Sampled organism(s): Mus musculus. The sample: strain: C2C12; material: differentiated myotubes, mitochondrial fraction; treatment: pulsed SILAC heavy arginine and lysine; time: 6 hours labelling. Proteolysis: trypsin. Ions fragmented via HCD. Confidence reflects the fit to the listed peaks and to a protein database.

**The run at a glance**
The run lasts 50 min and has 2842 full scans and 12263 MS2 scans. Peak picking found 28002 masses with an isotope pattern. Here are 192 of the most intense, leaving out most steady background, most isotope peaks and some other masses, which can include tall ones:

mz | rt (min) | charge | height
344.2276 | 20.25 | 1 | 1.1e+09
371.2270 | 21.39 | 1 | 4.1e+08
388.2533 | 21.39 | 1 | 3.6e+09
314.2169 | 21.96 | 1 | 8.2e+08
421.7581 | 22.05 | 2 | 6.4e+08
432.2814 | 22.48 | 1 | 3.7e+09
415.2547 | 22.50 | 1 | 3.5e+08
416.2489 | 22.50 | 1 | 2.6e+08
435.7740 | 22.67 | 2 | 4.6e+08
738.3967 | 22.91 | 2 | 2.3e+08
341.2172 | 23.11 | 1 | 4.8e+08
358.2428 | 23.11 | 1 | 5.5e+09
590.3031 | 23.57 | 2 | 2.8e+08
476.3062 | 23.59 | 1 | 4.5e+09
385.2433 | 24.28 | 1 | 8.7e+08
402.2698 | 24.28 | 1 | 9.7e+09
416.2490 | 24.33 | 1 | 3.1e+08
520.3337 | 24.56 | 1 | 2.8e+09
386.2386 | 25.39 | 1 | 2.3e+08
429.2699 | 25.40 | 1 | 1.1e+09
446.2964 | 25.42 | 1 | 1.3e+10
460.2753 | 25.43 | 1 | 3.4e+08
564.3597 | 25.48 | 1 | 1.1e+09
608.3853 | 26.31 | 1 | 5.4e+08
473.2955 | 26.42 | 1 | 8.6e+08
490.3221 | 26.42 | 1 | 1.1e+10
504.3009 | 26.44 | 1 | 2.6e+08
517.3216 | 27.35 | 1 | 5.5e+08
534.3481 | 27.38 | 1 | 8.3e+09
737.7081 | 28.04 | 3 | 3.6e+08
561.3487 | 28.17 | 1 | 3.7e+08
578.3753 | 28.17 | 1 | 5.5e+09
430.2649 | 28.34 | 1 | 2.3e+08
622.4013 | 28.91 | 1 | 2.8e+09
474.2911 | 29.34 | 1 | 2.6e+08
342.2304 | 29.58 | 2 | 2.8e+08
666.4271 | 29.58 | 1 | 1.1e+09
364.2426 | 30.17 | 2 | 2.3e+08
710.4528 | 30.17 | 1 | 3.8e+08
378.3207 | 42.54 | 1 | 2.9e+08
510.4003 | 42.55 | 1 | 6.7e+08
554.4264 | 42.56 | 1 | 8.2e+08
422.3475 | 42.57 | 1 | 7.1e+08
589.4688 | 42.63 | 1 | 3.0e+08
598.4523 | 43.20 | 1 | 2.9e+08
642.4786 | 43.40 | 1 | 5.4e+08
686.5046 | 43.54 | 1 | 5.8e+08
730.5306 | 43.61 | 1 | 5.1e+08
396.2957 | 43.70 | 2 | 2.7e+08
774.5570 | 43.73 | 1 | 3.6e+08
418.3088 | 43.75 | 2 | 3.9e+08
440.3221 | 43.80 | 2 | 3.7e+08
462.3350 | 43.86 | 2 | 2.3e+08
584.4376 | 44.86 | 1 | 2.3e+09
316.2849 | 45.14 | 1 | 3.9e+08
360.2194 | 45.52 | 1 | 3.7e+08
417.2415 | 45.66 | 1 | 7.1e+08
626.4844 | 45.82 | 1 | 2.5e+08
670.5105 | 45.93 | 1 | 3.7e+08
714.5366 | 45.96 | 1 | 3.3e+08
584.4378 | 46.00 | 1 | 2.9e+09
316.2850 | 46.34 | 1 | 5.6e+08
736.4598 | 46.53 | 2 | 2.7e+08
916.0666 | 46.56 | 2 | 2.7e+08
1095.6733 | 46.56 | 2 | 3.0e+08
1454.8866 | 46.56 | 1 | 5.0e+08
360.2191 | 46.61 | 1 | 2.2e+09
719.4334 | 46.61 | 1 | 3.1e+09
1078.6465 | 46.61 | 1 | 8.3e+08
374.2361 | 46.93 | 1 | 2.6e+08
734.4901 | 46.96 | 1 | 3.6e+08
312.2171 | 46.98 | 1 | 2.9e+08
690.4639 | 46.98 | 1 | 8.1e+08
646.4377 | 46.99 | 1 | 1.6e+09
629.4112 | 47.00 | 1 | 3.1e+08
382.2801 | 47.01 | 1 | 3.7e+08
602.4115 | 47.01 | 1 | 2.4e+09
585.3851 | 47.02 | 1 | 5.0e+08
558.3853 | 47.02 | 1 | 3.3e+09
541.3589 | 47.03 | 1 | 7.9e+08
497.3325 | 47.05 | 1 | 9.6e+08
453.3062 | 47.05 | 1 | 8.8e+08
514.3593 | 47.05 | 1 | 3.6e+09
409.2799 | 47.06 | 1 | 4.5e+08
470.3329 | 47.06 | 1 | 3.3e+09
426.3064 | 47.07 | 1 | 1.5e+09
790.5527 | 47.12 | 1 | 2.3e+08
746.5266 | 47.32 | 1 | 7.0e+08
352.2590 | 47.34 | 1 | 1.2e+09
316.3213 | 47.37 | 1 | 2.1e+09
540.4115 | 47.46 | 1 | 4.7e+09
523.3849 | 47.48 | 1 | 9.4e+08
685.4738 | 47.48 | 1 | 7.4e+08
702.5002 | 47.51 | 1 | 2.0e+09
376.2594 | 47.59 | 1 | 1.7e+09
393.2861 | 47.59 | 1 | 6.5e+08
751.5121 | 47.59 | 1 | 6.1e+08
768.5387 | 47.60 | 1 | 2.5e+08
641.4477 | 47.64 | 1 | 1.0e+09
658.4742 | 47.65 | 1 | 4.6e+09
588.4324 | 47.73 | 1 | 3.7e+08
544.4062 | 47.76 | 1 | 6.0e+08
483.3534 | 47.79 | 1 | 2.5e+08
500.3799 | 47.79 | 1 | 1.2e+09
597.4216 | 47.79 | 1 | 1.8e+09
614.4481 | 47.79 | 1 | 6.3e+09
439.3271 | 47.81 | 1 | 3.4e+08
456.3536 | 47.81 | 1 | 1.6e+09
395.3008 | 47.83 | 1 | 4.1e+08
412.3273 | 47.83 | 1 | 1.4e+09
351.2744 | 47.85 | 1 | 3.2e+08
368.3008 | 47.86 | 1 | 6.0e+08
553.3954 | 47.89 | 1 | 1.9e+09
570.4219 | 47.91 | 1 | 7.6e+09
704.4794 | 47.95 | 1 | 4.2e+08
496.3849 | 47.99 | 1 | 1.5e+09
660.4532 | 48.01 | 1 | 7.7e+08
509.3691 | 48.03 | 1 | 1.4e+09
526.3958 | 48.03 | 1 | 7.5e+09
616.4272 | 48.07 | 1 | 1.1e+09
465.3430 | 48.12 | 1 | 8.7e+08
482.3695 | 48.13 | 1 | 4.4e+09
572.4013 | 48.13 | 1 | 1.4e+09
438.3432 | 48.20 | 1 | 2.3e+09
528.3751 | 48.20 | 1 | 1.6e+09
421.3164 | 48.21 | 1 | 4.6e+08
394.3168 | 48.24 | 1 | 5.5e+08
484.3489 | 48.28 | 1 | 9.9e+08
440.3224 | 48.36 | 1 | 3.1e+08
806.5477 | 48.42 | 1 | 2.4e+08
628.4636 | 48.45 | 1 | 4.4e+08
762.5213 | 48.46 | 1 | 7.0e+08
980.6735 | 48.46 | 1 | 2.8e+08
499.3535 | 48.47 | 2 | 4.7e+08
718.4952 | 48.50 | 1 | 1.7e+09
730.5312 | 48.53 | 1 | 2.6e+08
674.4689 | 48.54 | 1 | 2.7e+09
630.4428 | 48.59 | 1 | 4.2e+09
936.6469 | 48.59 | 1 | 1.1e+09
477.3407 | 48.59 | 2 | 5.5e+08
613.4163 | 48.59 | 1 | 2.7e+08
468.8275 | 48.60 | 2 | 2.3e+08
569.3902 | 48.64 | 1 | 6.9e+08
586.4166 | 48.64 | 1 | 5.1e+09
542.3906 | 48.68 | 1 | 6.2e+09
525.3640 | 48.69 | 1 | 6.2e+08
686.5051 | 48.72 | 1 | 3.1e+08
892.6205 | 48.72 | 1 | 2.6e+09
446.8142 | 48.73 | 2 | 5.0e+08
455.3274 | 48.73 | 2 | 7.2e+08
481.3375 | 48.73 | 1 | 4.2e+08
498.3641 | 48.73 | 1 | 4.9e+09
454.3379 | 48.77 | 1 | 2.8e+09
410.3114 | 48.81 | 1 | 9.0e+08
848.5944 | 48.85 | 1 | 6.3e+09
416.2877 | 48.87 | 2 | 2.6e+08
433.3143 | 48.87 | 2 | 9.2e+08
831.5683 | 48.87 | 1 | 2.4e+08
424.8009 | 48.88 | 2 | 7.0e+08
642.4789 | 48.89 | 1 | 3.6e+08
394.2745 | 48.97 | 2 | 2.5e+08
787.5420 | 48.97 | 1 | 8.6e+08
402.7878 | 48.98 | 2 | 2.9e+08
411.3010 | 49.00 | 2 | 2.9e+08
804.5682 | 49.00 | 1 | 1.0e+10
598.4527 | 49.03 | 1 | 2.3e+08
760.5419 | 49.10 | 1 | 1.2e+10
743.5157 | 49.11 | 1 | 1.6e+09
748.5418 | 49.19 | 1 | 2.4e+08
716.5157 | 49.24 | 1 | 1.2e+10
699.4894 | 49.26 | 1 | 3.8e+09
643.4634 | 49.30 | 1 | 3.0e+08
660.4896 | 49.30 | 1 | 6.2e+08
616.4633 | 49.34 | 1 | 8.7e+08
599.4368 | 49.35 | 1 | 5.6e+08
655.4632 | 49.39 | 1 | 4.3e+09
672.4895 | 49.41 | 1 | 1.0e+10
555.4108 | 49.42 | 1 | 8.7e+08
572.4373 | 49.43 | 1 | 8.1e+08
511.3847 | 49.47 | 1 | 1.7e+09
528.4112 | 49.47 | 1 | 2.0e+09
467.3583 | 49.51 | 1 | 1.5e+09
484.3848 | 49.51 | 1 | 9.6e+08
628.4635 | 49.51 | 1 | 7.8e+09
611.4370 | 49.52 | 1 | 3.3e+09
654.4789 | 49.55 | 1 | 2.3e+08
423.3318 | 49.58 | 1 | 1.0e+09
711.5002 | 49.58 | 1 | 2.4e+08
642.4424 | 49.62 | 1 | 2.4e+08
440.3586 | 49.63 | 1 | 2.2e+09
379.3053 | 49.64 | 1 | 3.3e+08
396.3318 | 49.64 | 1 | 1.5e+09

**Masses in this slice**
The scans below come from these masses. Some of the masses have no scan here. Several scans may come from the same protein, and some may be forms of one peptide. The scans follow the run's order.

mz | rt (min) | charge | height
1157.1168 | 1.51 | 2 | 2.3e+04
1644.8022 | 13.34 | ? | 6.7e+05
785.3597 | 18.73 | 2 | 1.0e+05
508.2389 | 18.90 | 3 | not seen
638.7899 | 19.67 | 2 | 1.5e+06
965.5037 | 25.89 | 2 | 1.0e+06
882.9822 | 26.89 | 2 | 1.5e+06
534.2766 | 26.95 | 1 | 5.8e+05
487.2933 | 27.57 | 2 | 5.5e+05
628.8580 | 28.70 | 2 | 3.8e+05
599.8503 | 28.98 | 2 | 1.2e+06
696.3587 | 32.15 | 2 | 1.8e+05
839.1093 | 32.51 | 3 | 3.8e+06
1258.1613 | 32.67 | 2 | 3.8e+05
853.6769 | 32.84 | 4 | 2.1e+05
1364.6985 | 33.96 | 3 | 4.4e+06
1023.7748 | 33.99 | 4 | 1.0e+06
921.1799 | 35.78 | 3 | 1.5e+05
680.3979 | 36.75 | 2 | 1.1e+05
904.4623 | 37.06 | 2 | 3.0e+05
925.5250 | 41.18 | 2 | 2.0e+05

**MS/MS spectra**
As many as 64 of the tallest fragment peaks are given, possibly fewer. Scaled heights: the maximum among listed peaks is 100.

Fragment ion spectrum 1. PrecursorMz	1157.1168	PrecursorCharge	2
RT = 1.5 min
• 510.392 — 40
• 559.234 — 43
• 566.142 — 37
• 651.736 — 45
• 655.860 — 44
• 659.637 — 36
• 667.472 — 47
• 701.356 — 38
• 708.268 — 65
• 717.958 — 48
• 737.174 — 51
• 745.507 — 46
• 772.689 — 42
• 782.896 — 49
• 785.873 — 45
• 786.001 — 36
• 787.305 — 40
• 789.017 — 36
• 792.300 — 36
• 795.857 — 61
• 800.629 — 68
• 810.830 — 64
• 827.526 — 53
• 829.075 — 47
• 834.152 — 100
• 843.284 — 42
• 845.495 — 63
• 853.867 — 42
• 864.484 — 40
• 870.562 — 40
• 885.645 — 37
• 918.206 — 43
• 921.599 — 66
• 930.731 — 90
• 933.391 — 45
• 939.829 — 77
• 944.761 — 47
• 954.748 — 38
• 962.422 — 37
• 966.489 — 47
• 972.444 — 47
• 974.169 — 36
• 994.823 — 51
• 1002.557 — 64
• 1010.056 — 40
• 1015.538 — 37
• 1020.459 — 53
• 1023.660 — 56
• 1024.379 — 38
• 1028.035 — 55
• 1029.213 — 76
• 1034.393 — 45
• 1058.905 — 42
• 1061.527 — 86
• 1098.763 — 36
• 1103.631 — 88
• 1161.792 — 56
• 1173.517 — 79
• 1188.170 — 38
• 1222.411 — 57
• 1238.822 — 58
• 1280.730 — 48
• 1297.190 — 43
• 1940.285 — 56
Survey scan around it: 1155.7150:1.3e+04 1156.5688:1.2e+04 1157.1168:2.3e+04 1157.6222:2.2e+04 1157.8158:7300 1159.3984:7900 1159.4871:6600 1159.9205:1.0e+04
Fragment ions: {"845.495": "b8", "782.896": "y13-NH3++"}
Putative peptide: GPGLFFILPC[Carbamidomethyl]TDSLIK[Label:13C(6)15N(2)]VDM[Oxidation]R[Label:13C(6)15N(4)] [very low, 30%]

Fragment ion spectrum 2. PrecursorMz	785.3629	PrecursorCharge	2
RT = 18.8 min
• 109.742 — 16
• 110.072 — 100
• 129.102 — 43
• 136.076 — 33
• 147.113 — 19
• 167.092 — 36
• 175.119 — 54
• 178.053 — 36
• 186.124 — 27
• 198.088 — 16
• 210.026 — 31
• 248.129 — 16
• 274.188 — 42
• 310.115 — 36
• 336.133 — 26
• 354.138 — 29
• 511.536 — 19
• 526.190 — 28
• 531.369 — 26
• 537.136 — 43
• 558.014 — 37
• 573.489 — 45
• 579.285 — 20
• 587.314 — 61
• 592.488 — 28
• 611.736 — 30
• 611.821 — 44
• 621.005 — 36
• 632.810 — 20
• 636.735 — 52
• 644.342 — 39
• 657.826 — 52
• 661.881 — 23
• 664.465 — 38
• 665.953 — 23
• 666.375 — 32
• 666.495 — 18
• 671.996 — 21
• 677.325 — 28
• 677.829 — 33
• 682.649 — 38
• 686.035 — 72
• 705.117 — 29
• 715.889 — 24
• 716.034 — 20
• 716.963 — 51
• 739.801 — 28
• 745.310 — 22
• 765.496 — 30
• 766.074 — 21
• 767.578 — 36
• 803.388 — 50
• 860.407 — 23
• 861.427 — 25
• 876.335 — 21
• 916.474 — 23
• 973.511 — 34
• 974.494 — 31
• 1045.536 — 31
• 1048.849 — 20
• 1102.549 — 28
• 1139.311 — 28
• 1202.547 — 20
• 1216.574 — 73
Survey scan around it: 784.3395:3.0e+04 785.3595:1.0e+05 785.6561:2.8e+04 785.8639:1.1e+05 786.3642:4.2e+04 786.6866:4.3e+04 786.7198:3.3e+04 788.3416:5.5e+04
Fragment ions: {"110.072": "immonium H", "1216.574": "y10", "587.314": "y5", "175.119": "y1", "803.388": "y7", "274.188": "y2", "677.829": "y11++ 13C", "354.138": "b3", "526.190": "b4", "677.325": "y11++", "336.133": "b3-H2O", "916.474": "y8"}
Putative peptide: DTHD[Carbamidomethyl]QLSEPSEVR [medium, 75%]

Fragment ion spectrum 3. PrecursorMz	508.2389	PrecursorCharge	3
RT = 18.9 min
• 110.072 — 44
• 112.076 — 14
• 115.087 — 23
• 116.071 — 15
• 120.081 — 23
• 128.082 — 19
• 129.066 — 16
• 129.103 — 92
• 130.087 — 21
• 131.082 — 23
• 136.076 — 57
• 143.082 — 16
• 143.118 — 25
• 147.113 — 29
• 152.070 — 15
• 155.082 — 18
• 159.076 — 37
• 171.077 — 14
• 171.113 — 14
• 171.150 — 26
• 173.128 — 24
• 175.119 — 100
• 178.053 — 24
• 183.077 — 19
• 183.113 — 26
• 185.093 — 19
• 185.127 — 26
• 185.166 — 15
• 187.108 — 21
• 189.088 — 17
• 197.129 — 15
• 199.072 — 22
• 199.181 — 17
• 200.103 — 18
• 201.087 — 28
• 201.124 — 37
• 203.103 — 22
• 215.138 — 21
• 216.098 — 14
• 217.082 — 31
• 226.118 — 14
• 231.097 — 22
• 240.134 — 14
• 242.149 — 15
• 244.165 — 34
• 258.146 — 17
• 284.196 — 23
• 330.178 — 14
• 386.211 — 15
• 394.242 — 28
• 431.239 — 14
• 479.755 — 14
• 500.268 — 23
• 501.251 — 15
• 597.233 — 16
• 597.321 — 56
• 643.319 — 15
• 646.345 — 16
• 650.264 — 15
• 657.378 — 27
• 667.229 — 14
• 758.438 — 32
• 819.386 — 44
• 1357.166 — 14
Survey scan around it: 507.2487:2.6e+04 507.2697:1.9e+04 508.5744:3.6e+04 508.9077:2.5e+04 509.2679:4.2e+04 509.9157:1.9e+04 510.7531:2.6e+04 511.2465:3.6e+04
Fragment ions: {"597.321": "y5", "110.072": "immonium H", "217.082": "b2", "185.127": "y1", "284.196": "y2", "500.268": "y4", "199.072": "b2-H2O", "189.088": "a2", "597.233": "b5"}
Putative peptide: DTHDQLSEPSEVR[Label:13C(6)15N(4)] [high, 99%]

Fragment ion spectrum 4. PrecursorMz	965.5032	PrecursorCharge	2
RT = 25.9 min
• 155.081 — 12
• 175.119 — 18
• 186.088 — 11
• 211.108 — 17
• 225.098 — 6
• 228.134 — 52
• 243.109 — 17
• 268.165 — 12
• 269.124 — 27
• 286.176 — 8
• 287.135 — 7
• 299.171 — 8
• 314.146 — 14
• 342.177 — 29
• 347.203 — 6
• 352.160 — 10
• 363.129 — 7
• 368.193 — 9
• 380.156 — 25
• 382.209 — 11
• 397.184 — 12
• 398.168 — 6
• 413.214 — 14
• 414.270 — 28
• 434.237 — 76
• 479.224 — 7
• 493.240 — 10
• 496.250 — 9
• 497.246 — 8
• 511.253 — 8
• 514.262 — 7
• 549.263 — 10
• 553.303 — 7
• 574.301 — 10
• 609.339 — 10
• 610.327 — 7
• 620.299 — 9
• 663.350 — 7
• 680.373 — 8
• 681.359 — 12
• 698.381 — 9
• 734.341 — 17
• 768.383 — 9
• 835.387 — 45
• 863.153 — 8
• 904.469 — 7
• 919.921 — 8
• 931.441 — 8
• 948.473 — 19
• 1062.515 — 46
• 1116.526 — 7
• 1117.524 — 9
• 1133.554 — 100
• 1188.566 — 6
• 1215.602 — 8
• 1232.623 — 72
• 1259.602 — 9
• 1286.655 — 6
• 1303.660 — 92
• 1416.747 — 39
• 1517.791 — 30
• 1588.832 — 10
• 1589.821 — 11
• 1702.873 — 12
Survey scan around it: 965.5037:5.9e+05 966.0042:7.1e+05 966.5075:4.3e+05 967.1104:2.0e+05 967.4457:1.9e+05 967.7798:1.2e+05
Fragment ions: {"1133.554": "y11", "1303.660": "y13", "434.237": "y4", "1232.623": "y12", "228.134": "b2", "1062.515": "y10", "835.387": "y8", "1416.747": "y14", "1517.791": "y15", "342.177": "b3", "269.124": "int NAT-H2O", "948.473": "y9", "175.119": "y1", "734.341": "y7", "211.108": "b2-NH3", "243.109": "int QN", "314.146": "int QNA", "413.214": "b4", "1702.873": "y17", "681.359": "b7-NH3", "268.165": "int ATL-H2O", "186.088": "int NA", "609.339": "b6-H2O", "1588.832": "y16", "549.263": "y5", "698.381": "b7", "620.299": "y6", "496.250": "b5-H2O", "1117.524": "y11-NH3 13C", "931.441": "y9-NH3", "286.176": "int ATL", "680.373": "b7-H2O", "299.171": "int ANI", "1215.602": "y12-NH3", "287.135": "int NAT", "1116.526": "y11-NH3", "514.262": "b5", "347.203": "y3"}
Putative peptide: VQNATLAVANITNADSATR [high, 99%]

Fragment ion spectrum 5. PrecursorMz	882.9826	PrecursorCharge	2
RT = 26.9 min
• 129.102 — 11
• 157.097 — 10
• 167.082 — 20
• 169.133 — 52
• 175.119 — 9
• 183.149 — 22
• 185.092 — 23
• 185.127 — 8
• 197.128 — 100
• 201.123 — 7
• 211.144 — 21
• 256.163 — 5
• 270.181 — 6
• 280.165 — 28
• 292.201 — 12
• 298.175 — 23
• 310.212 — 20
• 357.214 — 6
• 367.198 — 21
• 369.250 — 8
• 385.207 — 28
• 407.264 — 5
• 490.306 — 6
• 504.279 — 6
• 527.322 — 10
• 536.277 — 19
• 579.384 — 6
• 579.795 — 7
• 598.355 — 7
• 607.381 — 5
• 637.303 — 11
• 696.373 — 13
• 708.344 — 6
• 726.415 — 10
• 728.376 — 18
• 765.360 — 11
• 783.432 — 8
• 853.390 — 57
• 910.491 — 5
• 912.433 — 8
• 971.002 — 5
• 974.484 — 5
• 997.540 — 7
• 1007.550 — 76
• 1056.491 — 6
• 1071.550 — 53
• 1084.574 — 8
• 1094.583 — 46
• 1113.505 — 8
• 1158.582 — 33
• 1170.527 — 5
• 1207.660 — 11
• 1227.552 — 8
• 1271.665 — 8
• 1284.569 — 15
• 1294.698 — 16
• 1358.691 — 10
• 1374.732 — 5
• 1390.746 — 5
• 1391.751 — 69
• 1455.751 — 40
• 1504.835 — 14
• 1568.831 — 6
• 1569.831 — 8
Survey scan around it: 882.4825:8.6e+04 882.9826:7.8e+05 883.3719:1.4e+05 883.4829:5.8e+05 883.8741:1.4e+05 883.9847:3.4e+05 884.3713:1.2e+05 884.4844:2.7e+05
Fragment ions: {"197.128": "b2", "1007.550": "y10-CH4SO", "1391.751": "y14-CH4SO", "1071.550": "y10", "169.133": "a2", "1094.583": "y11-CH4SO", "1455.751": "y14", "1158.582": "y11", "385.207": "int PSLS", "280.165": "int LPS-H2O", "298.175": "int LPS", "310.212": "b3", "536.277": "y10++", "728.376": "y14++", "1294.698": "y13-CH4SO", "1504.835": "y15-CH4SO", "292.201": "b3-H2O", "1207.660": "y12-CH4SO", "726.415": "y7", "1358.691": "y13", "527.322": "y5", "1271.665": "y12", "369.250": "y3", "185.127": "y1", "1569.831": "y15 13C", "579.795": "y11++", "598.355": "y6", "1568.831": "y15", "504.279": "y10-CH4SO++", "579.384": "a6", "407.264": "b4", "607.381": "b6", "910.491": "y9-CH4SO", "256.163": "y2"}
Putative peptide: VPLPSLSPTM[Oxidation]QAGTIAR[Label:13C(6)15N(4)] [high, 99%]

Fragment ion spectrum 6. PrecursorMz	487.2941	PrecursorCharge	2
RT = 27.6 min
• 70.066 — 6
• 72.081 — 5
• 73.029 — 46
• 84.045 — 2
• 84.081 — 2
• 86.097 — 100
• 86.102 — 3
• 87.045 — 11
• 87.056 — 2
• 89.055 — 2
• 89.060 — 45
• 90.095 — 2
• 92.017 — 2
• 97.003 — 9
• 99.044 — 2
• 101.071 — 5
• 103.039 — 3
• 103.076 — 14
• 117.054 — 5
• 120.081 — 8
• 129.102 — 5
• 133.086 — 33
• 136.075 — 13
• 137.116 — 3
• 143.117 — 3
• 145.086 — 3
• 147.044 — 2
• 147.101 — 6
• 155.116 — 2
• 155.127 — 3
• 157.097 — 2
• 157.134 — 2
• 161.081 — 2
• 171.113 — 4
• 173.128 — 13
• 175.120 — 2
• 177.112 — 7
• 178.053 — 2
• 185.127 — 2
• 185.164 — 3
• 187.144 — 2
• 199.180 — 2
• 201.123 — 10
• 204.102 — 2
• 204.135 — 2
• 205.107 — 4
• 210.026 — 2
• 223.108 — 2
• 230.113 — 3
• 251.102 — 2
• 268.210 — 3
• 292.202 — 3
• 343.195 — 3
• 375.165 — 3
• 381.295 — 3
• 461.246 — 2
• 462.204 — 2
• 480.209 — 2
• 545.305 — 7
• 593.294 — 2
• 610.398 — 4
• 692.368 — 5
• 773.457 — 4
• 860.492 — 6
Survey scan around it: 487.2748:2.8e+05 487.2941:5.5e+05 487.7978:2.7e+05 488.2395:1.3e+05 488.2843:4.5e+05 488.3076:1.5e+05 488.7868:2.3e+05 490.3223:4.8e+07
Fragment ions: {"86.097": "immonium L/I", "136.075": "immonium Y", "173.128": "a2", "201.123": "b2", "860.492": "y7", "101.071": "immonium Q", "773.457": "y6", "610.398": "y5", "268.210": "y2", "155.127": "y1", "381.295": "y3", "343.195": "int TQL", "137.116": "y1-H2O", "593.294": "b5", "480.209": "int SYTQ", "84.045": "immonium Q-NH3"}
Putative peptide: LSYTQLLK[Label:13C(6)15N(2)] [medium, 75%]

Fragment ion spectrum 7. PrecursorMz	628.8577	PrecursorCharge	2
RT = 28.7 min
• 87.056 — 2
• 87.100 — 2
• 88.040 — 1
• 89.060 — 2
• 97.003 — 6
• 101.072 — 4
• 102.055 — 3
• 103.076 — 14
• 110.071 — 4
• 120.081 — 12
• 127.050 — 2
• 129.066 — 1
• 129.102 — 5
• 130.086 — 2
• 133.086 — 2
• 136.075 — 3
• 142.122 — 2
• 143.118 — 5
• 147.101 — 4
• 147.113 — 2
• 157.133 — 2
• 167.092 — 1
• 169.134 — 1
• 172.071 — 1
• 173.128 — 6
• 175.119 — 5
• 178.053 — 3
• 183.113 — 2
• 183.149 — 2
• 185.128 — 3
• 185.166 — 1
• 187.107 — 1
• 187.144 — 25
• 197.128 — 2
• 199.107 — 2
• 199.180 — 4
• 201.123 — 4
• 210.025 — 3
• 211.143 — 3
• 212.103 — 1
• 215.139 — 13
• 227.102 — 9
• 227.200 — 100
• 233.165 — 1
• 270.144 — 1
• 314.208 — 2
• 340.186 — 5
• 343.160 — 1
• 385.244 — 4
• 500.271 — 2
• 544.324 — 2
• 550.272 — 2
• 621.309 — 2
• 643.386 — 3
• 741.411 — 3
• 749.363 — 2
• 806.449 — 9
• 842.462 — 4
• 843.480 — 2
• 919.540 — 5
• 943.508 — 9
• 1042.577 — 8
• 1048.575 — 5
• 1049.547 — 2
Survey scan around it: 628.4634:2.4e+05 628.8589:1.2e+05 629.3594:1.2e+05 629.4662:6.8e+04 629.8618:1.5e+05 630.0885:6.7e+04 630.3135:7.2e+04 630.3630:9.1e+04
Fragment ions: {"187.144": "a2", "215.139": "b2", "943.508": "y8", "1042.577": "y9", "842.462": "y7", "101.072": "immonium Q", "385.244": "y3", "185.128": "y1", "741.411": "y6", "197.128": "b2-H2O", "314.208": "b3", "500.271": "y4", "88.040": "immonium D"}
Putative peptide: TIVTTLQDSIR[Label:13C(6)15N(4)] [high, 99%]

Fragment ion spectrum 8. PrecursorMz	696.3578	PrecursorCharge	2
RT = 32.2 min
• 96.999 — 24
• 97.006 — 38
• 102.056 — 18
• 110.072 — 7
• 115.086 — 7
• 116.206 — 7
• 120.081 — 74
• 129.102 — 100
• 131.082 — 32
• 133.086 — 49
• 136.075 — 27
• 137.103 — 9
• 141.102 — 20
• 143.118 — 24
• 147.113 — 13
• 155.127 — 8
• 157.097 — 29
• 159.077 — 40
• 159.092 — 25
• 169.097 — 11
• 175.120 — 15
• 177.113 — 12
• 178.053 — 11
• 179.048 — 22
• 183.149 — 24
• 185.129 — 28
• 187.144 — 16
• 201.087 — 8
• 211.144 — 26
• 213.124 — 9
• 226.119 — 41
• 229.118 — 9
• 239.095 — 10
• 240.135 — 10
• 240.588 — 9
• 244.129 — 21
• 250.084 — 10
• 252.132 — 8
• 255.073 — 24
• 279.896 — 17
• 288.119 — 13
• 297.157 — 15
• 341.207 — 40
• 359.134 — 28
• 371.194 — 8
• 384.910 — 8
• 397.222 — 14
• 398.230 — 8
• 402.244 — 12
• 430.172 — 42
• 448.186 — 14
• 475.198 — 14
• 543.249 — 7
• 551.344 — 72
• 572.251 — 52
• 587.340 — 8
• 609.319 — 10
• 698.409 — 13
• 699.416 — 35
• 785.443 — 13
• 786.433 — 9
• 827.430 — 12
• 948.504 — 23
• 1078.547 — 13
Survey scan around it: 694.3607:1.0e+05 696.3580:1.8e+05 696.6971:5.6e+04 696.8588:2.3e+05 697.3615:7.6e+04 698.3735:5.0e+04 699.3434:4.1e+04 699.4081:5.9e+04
Fragment ions: {"129.102": "a2", "120.081": "immonium F", "551.344": "y4", "226.119": "b3-H2O", "341.207": "y2", "157.097": "b2", "136.075": "immonium Y", "159.092": "immonium W", "948.504": "y7", "244.129": "b3", "102.056": "immonium E", "297.157": "b4-H2O", "397.222": "int PLW", "288.119": "int SAE", "785.443": "y6", "698.409": "y5", "155.127": "y1"}
Putative peptide: GVSAEYSFPLWK[Label:13C(6)15N(2)] [high, 99%]

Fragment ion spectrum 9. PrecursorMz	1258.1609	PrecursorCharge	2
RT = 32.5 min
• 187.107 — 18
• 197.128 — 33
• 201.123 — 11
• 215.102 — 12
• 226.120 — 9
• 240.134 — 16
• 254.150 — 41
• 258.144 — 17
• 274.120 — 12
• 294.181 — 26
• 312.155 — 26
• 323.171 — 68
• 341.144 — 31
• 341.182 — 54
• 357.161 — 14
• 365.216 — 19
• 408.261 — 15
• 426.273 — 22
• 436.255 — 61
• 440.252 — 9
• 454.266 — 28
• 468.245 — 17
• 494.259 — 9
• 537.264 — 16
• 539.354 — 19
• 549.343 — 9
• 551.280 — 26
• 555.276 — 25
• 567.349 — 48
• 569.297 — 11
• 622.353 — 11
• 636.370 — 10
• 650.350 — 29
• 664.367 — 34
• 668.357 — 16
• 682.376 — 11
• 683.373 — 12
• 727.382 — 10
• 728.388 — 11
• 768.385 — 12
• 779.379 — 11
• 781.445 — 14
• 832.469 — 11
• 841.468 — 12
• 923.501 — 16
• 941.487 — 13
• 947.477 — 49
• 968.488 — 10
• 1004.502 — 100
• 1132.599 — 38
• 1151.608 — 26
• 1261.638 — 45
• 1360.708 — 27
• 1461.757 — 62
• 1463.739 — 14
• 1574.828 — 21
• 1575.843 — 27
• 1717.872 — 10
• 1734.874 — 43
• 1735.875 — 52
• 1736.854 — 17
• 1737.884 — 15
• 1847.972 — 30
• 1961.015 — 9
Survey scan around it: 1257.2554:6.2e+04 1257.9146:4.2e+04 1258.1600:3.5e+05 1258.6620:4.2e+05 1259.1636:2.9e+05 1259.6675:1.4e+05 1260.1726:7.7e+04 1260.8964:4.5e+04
Fragment ions: {"1004.502": "y8", "1461.757": "y12", "341.182": "int PVGS", "1735.875": "y14 13C", "567.349": "int PVGSII", "1261.638": "y10", "1734.874": "y14", "254.150": "int PVG", "1132.599": "y9", "664.367": "y5", "197.128": "int VP", "341.144": "int PQD", "1847.972": "y15", "650.350": "b7-H2O", "454.266": "int VEKP", "1360.708": "y11", "1575.843": "y13 13C", "551.280": "y4", "312.155": "b3", "294.181": "y2", "555.276": "b6", "1574.828": "y13", "365.216": "y3", "187.107": "a2", "258.144": "int EK", "468.245": "b5", "537.264": "b6-H2O", "240.134": "int EK-H2O", "668.357": "b7", "781.445": "b8", "941.487": "b9", "274.120": "int IC[Carbamidomethyl]", "215.102": "b2", "201.123": "int SI", "226.120": "int PQ", "1961.015": "y16", "440.252": "a5"}
Putative peptide: DVPVGSIIC[Carbamidomethyl]ITVEKPQDIE[Carbamidomethyl]AFK [medium, 75%]

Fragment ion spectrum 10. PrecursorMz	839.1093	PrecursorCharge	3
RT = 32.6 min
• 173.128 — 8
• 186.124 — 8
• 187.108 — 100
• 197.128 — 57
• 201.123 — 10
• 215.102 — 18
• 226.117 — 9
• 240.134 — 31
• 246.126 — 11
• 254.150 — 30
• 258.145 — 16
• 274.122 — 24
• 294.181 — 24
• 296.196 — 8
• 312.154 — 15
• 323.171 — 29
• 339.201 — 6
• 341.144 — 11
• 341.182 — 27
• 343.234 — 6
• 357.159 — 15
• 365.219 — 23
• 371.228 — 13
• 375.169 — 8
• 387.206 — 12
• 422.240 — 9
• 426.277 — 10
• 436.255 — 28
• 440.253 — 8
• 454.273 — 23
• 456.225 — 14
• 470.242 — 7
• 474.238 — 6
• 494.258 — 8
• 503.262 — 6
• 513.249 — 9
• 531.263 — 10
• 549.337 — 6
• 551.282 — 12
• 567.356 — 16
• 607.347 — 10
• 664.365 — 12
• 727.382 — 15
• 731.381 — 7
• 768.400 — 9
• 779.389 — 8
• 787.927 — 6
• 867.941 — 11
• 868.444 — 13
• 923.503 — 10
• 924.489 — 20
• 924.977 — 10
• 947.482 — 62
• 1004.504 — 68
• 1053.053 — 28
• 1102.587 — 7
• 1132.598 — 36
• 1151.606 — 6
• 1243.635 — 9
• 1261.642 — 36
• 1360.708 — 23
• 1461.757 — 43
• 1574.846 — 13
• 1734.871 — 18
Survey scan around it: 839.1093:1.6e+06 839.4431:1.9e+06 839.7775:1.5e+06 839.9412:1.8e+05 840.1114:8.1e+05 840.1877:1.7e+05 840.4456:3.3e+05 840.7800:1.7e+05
Fragment ions: {"187.108": "a2", "1004.504": "y8", "197.128": "int VP", "1461.757": "y12", "1261.642": "y10", "1132.598": "y9", "240.134": "int EK-H2O", "254.150": "int PVG", "1053.053": "y18++", "341.182": "int PVGS", "274.122": "int IC[Carbamidomethyl]", "294.181": "y2", "365.219": "y3", "1360.708": "y11", "924.489": "y15++", "1734.871": "y14", "215.102": "b2", "258.145": "int EK", "357.159": "int C[Carbamidomethyl]IT-H2O", "312.154": "b3", "371.228": "int GSII", "1574.846": "y13", "868.444": "y14++ 13C", "551.282": "y4", "387.206": "int IIC[Carbamidomethyl]", "664.365": "y5", "246.126": "int IC[Carbamidomethyl]-CO", "341.144": "int PQD", "867.941": "y14++", "201.123": "int SI", "1243.635": "y10-H2O", "226.117": "int PQ", "173.128": "int SI-CO", "779.389": "y6", "375.169": "int C[Carbamidomethyl]IT", "296.196": "int VPV", "731.381": "y12++", "1102.587": "y19++", "787.927": "y13++", "474.238": "int SIIC[Carbamidomethyl]"}
Putative peptide: DVPVGSIIC[Carbamidomethyl]ITVEKPQDIE[Carbamidomethyl]AFK [low, 40%]; DVPVGSIIC[Carbamidomethyl]ITVEKPQD[Carbamidomethyl]IEAFK [very low, 30%]
Too few site-determining ions to place the modification firmly.

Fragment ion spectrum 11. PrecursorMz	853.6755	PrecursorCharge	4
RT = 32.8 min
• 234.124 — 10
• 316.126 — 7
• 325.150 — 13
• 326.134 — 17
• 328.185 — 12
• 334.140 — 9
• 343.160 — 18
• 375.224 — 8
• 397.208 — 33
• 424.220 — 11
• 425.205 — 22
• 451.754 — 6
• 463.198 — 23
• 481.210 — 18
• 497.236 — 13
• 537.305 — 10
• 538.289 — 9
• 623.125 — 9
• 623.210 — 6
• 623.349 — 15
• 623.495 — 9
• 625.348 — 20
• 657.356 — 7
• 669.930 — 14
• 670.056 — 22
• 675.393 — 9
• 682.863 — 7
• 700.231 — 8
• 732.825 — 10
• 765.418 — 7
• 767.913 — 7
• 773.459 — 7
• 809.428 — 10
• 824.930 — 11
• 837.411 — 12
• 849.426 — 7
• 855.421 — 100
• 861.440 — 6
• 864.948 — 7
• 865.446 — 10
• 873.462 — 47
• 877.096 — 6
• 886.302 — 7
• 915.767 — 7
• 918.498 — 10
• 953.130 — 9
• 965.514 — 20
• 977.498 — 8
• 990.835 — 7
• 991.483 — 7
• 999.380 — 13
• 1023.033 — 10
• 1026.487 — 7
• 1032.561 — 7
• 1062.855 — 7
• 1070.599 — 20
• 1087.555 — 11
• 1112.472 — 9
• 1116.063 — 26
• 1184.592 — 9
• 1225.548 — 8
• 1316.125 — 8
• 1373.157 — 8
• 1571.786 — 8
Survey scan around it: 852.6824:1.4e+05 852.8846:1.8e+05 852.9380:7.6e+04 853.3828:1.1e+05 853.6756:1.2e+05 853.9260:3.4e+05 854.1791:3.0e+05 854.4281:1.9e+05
Fragment ions: {"873.462": "y15++", "397.208": "int DALP", "1116.063": "y20++", "425.205": "b4-NH3", "965.514": "y17++", "625.348": "y10++", "343.160": "b3", "326.134": "b3-NH3", "325.150": "b3-H2O", "497.236": "int PNGLD", "328.185": "int DVL", "424.220": "b4-H2O", "1087.555": "y19++", "824.930": "y14++", "537.305": "b5-H2O", "1023.033": "y18++", "865.446": "y15-NH3++ 13C", "732.825": "b13-H2O++", "538.289": "b5-NH3", "953.130": "y25+++", "1184.592": "y21++", "990.835": "y26+++", "849.426": "p-NH3++++", "767.913": "y13++", "765.418": "b7-H2O", "864.948": "y15-NH3++", "773.459": "y6", "682.863": "y11++", "1026.487": "b9-H2O", "451.754": "y7++", "877.096": "y23+++"}
Putative peptide: QVDVLIDTC[Carbamidomethyl]HGEDALPNGLDVTFEVTELRR [high, 99%]

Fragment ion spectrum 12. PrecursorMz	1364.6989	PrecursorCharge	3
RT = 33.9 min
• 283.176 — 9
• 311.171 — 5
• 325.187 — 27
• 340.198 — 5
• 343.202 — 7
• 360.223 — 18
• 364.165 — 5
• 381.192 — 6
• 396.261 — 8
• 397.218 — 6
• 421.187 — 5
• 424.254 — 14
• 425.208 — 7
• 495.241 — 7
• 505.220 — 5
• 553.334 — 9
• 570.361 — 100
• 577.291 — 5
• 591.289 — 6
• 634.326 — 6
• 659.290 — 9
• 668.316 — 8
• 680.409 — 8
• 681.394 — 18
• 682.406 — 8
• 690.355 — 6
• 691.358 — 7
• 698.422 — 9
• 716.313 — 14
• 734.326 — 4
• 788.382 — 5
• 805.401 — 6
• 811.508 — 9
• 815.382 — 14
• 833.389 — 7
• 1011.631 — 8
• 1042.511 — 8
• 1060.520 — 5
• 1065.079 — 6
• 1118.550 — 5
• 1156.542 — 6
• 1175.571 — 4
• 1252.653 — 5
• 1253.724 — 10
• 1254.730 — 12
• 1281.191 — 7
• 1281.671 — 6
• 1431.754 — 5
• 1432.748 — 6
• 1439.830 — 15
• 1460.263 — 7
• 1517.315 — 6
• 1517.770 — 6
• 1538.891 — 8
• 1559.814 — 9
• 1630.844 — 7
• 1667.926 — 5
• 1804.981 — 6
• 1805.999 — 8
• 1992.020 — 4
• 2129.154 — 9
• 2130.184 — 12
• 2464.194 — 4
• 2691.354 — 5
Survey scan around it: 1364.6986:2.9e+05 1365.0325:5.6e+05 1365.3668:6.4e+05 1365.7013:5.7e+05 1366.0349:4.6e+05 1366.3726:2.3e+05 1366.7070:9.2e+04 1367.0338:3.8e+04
Fragment ions: {"570.361": "y5", "325.187": "int PLN", "681.394": "y6-NH3", "360.223": "y3", "1439.830": "y13", "815.382": "b10-H2O", "424.254": "int PLNV", "716.313": "b9-H2O", "1254.730": "y11 13C", "1253.724": "y11", "698.422": "y6", "553.334": "y5-NH3", "811.508": "y7", "2129.154": "y20", "659.290": "b8-H2O", "1011.631": "y9", "1805.999": "y16 13C", "1538.891": "y14", "1042.511": "b13-H2O", "343.202": "y3-NH3", "833.389": "b10", "1065.079": "y20++", "805.401": "a10", "591.289": "int PGGIHE", "1804.981": "y16", "1156.542": "b15-H2O", "1060.520": "b13", "1667.926": "y15", "505.220": "b6-H2O", "311.171": "int PGGV", "734.326": "b9"}
Putative peptide: FGGFGGPGGVGGLGGPGGFGPGGYPGGIHEVSVNQSLLQPLNVK [fairly high, 90%]

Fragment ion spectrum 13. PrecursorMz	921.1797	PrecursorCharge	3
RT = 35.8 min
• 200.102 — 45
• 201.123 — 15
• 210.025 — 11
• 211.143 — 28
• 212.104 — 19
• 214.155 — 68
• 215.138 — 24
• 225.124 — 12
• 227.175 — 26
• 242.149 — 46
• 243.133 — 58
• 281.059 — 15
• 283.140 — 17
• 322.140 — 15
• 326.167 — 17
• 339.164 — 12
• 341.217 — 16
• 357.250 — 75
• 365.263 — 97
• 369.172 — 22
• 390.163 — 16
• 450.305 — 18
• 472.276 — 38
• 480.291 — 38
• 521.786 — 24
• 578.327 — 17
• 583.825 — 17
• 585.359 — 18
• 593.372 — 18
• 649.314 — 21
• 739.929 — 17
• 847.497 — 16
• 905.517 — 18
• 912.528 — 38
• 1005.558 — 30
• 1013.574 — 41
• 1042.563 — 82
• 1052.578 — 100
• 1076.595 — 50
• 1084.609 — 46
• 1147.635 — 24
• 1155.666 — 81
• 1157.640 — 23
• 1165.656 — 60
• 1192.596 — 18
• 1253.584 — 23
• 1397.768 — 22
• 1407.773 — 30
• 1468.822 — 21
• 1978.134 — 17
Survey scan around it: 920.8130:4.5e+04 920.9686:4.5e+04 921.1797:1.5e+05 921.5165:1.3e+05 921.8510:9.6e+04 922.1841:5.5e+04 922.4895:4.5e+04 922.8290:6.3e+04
Fragment ions: {"1052.578": "b10", "365.263": "y3", "1165.656": "b11", "1084.609": "y10", "1013.574": "y9", "480.291": "y4", "912.528": "y8", "1407.773": "b13", "1147.635": "b11-H2O", "593.372": "y5", "450.305": "b4", "905.517": "b9-H2O", "578.327": "y11++", "322.140": "int TGY"}
Putative peptide: GIIR[Label:13C(6)15N(4)]PGTAFELLEAQAATGYVIDPIK[Label:13C(6)15N(2)] [fairly high, 90%]

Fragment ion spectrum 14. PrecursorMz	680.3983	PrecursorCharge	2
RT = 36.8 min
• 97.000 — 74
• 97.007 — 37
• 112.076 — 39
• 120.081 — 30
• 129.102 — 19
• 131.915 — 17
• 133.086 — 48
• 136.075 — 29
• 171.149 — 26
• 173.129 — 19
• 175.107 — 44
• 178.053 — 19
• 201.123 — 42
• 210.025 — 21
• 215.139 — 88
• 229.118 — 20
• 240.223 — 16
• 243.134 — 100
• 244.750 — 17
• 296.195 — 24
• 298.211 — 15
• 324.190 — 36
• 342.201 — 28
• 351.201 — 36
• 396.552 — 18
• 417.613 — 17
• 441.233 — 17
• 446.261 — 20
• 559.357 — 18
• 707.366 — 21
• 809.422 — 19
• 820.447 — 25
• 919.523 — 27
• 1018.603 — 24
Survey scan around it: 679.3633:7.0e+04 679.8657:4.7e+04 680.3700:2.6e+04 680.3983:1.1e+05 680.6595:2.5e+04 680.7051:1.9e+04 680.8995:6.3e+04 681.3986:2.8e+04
Fragment ions: {"243.134": "b2", "215.139": "a2", "324.190": "b3-H2O", "351.201": "y3", "120.081": "immonium F", "342.201": "b3", "919.523": "y8", "820.447": "y7", "1018.603": "y9", "707.366": "y6", "129.102": "y1-H2O", "298.211": "int VVV"}
Putative peptide: ELVVVLNELFGK [high, 99%]

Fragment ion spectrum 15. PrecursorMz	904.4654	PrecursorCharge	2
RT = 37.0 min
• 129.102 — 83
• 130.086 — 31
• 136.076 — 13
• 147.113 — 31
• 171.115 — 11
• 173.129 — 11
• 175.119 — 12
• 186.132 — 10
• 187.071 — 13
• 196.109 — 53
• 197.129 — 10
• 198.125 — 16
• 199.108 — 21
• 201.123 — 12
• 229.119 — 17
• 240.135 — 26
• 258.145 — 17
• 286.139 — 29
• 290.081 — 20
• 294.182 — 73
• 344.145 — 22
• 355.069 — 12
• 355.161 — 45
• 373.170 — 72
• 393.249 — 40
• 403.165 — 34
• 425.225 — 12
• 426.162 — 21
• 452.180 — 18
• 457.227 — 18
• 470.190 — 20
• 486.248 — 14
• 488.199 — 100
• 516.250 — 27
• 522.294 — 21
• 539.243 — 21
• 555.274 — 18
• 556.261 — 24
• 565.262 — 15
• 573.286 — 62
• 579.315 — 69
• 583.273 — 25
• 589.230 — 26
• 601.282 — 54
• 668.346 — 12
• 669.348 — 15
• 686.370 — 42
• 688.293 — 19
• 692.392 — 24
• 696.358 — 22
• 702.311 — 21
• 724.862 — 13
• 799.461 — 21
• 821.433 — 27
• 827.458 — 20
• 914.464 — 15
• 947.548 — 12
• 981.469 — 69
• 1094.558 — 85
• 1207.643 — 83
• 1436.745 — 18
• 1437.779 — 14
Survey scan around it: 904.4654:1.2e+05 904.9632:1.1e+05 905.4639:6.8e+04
Fragment ions: {"488.199": "b4", "1094.558": "y9", "1207.643": "y10", "129.102": "y1-H2O", "294.182": "y2", "373.170": "b3", "579.315": "y5", "981.469": "y8", "573.286": "a5", "601.282": "b5", "355.161": "b3-H2O", "393.249": "y3", "403.165": "int IC[Carbamidomethyl]E", "147.113": "y1", "130.086": "y1-NH3", "286.139": "int GEV", "516.250": "int IIC[Carbamidomethyl]E", "821.433": "y7", "240.135": "b2-H2O", "583.273": "b5-H2O", "692.392": "y6", "344.145": "int DDI", "696.358": "b6-H2O", "522.294": "y4", "799.461": "a7", "290.081": "int C[Carbamidomethyl]E", "470.190": "b4-H2O", "827.458": "b7", "457.227": "int DDII", "229.119": "int DI", "258.145": "b2", "187.071": "int GE", "201.123": "int DI-CO"}
Putative peptide: [Formyl]-TKDDIIIC[Carbamidomethyl]EIGEVFK [fairly high, 85%]

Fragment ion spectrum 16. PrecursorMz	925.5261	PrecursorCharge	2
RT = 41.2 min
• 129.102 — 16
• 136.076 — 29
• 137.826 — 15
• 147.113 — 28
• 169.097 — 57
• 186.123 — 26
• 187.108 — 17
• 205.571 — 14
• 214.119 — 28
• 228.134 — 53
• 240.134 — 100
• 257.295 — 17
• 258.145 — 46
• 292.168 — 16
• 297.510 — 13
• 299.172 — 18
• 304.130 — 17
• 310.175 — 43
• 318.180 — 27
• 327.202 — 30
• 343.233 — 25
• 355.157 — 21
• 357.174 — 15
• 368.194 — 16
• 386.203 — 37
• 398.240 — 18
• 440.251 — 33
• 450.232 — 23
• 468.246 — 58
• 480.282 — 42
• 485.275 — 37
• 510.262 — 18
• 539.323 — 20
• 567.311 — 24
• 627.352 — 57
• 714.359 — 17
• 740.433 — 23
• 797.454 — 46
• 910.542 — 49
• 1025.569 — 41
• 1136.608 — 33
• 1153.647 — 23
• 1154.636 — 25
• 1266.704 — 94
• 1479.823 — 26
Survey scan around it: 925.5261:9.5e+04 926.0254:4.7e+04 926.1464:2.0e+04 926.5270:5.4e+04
Fragment ions: {"240.134": "b3-H2O", "1266.704": "y11", "468.246": "b5-NH3", "627.352": "y5", "169.097": "b2-H2O", "228.134": "int LN", "910.542": "y8", "258.145": "b3", "797.454": "y7", "310.175": "y2", "480.282": "y4", "1025.569": "y9", "485.275": "b5", "386.203": "int SALN", "1136.608": "y10-NH3", "327.202": "int LNV", "136.076": "immonium Y", "214.119": "int NV", "147.113": "y1", "318.180": "int GLF", "186.123": "int NV-CO", "1479.823": "y13", "567.311": "b6-NH3", "740.433": "y6", "398.240": "int ALNV", "299.172": "int ALN", "187.108": "b2", "292.168": "y2-H2O", "129.102": "y1-H2O"}
Putative peptide: VSALNVLQDLGLFGLYK [high, 99%]

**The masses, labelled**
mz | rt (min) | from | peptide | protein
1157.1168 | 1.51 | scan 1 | GPGLFFILPC[Carbamidomethyl]TDSLIK[Label:13C(6)15N(2)]VDM[Oxidation]R[Label:13C(6)15N(4)] (only a guess) | Stom, if the peptide is right
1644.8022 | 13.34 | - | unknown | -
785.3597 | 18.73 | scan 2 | DTHD[Carbamidomethyl]QLSEPSEVR (uncertain) | Plec, if the peptide is right
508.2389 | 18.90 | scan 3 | DTHDQLSEPSEVR[Label:13C(6)15N(4)] | Plec
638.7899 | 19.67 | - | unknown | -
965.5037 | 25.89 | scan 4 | VQNATLAVANITNADSATR | Stom
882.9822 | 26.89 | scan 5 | VPLPSLSPTM[Oxidation]QAGTIAR[Label:13C(6)15N(4)] | Dlat
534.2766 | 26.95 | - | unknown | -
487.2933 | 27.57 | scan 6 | LSYTQLLK[Label:13C(6)15N(2)] (uncertain) | Plec, if the peptide is right
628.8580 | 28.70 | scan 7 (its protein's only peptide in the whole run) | TIVTTLQDSIR[Label:13C(6)15N(4)] | Thbs1 (rests on one peptide)
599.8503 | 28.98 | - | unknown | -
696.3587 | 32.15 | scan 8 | GVSAEYSFPLWK[Label:13C(6)15N(2)] | Samm50
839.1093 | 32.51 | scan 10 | DVPVGSIIC[Carbamidomethyl]ITVEKPQDIE[Carbamidomethyl]AFK (only a guess) | Dlat, if the peptide is right
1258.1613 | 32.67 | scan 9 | DVPVGSIIC[Carbamidomethyl]ITVEKPQDIE[Carbamidomethyl]AFK (uncertain) | Dlat, if the peptide is right
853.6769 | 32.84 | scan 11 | QVDVLIDTC[Carbamidomethyl]HGEDALPNGLDVTFEVTELRR | Samm50
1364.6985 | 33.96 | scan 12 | FGGFGGPGGVGGLGGPGGFGPGGYPGGIHEVSVNQSLLQPLNVK | -
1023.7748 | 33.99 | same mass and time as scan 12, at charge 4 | FGGFGGPGGVGGLGGPGGFGPGGYPGGIHEVSVNQSLLQPLNVK | -
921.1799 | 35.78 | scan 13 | GIIR[Label:13C(6)15N(4)]PGTAFELLEAQAATGYVIDPIK[Label:13C(6)15N(2)] | Plec
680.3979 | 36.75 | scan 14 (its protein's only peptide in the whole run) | ELVVVLNELFGK | Adcy7 (rests on one peptide)
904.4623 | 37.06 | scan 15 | [Formyl]-TKDDIIIC[Carbamidomethyl]EIGEVFK | Samm50
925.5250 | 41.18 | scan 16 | VSALNVLQDLGLFGLYK | Slc25a12

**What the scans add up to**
- Scans 3 and 13: 2 peptides of Plectin (Plec, Q9QXS1). These scans cover residues 3976-3988 and 4100-4125 of its 4691 residues. Scans 2 and 6 may belong here too.
- Scans 8, 11 and 15: 3 peptides of Sorting and assembly machinery component 50 homolog (Samm50, Q8BGH2). These scans cover residues 58-72, 98-127 and 210-221 of its 469 residues.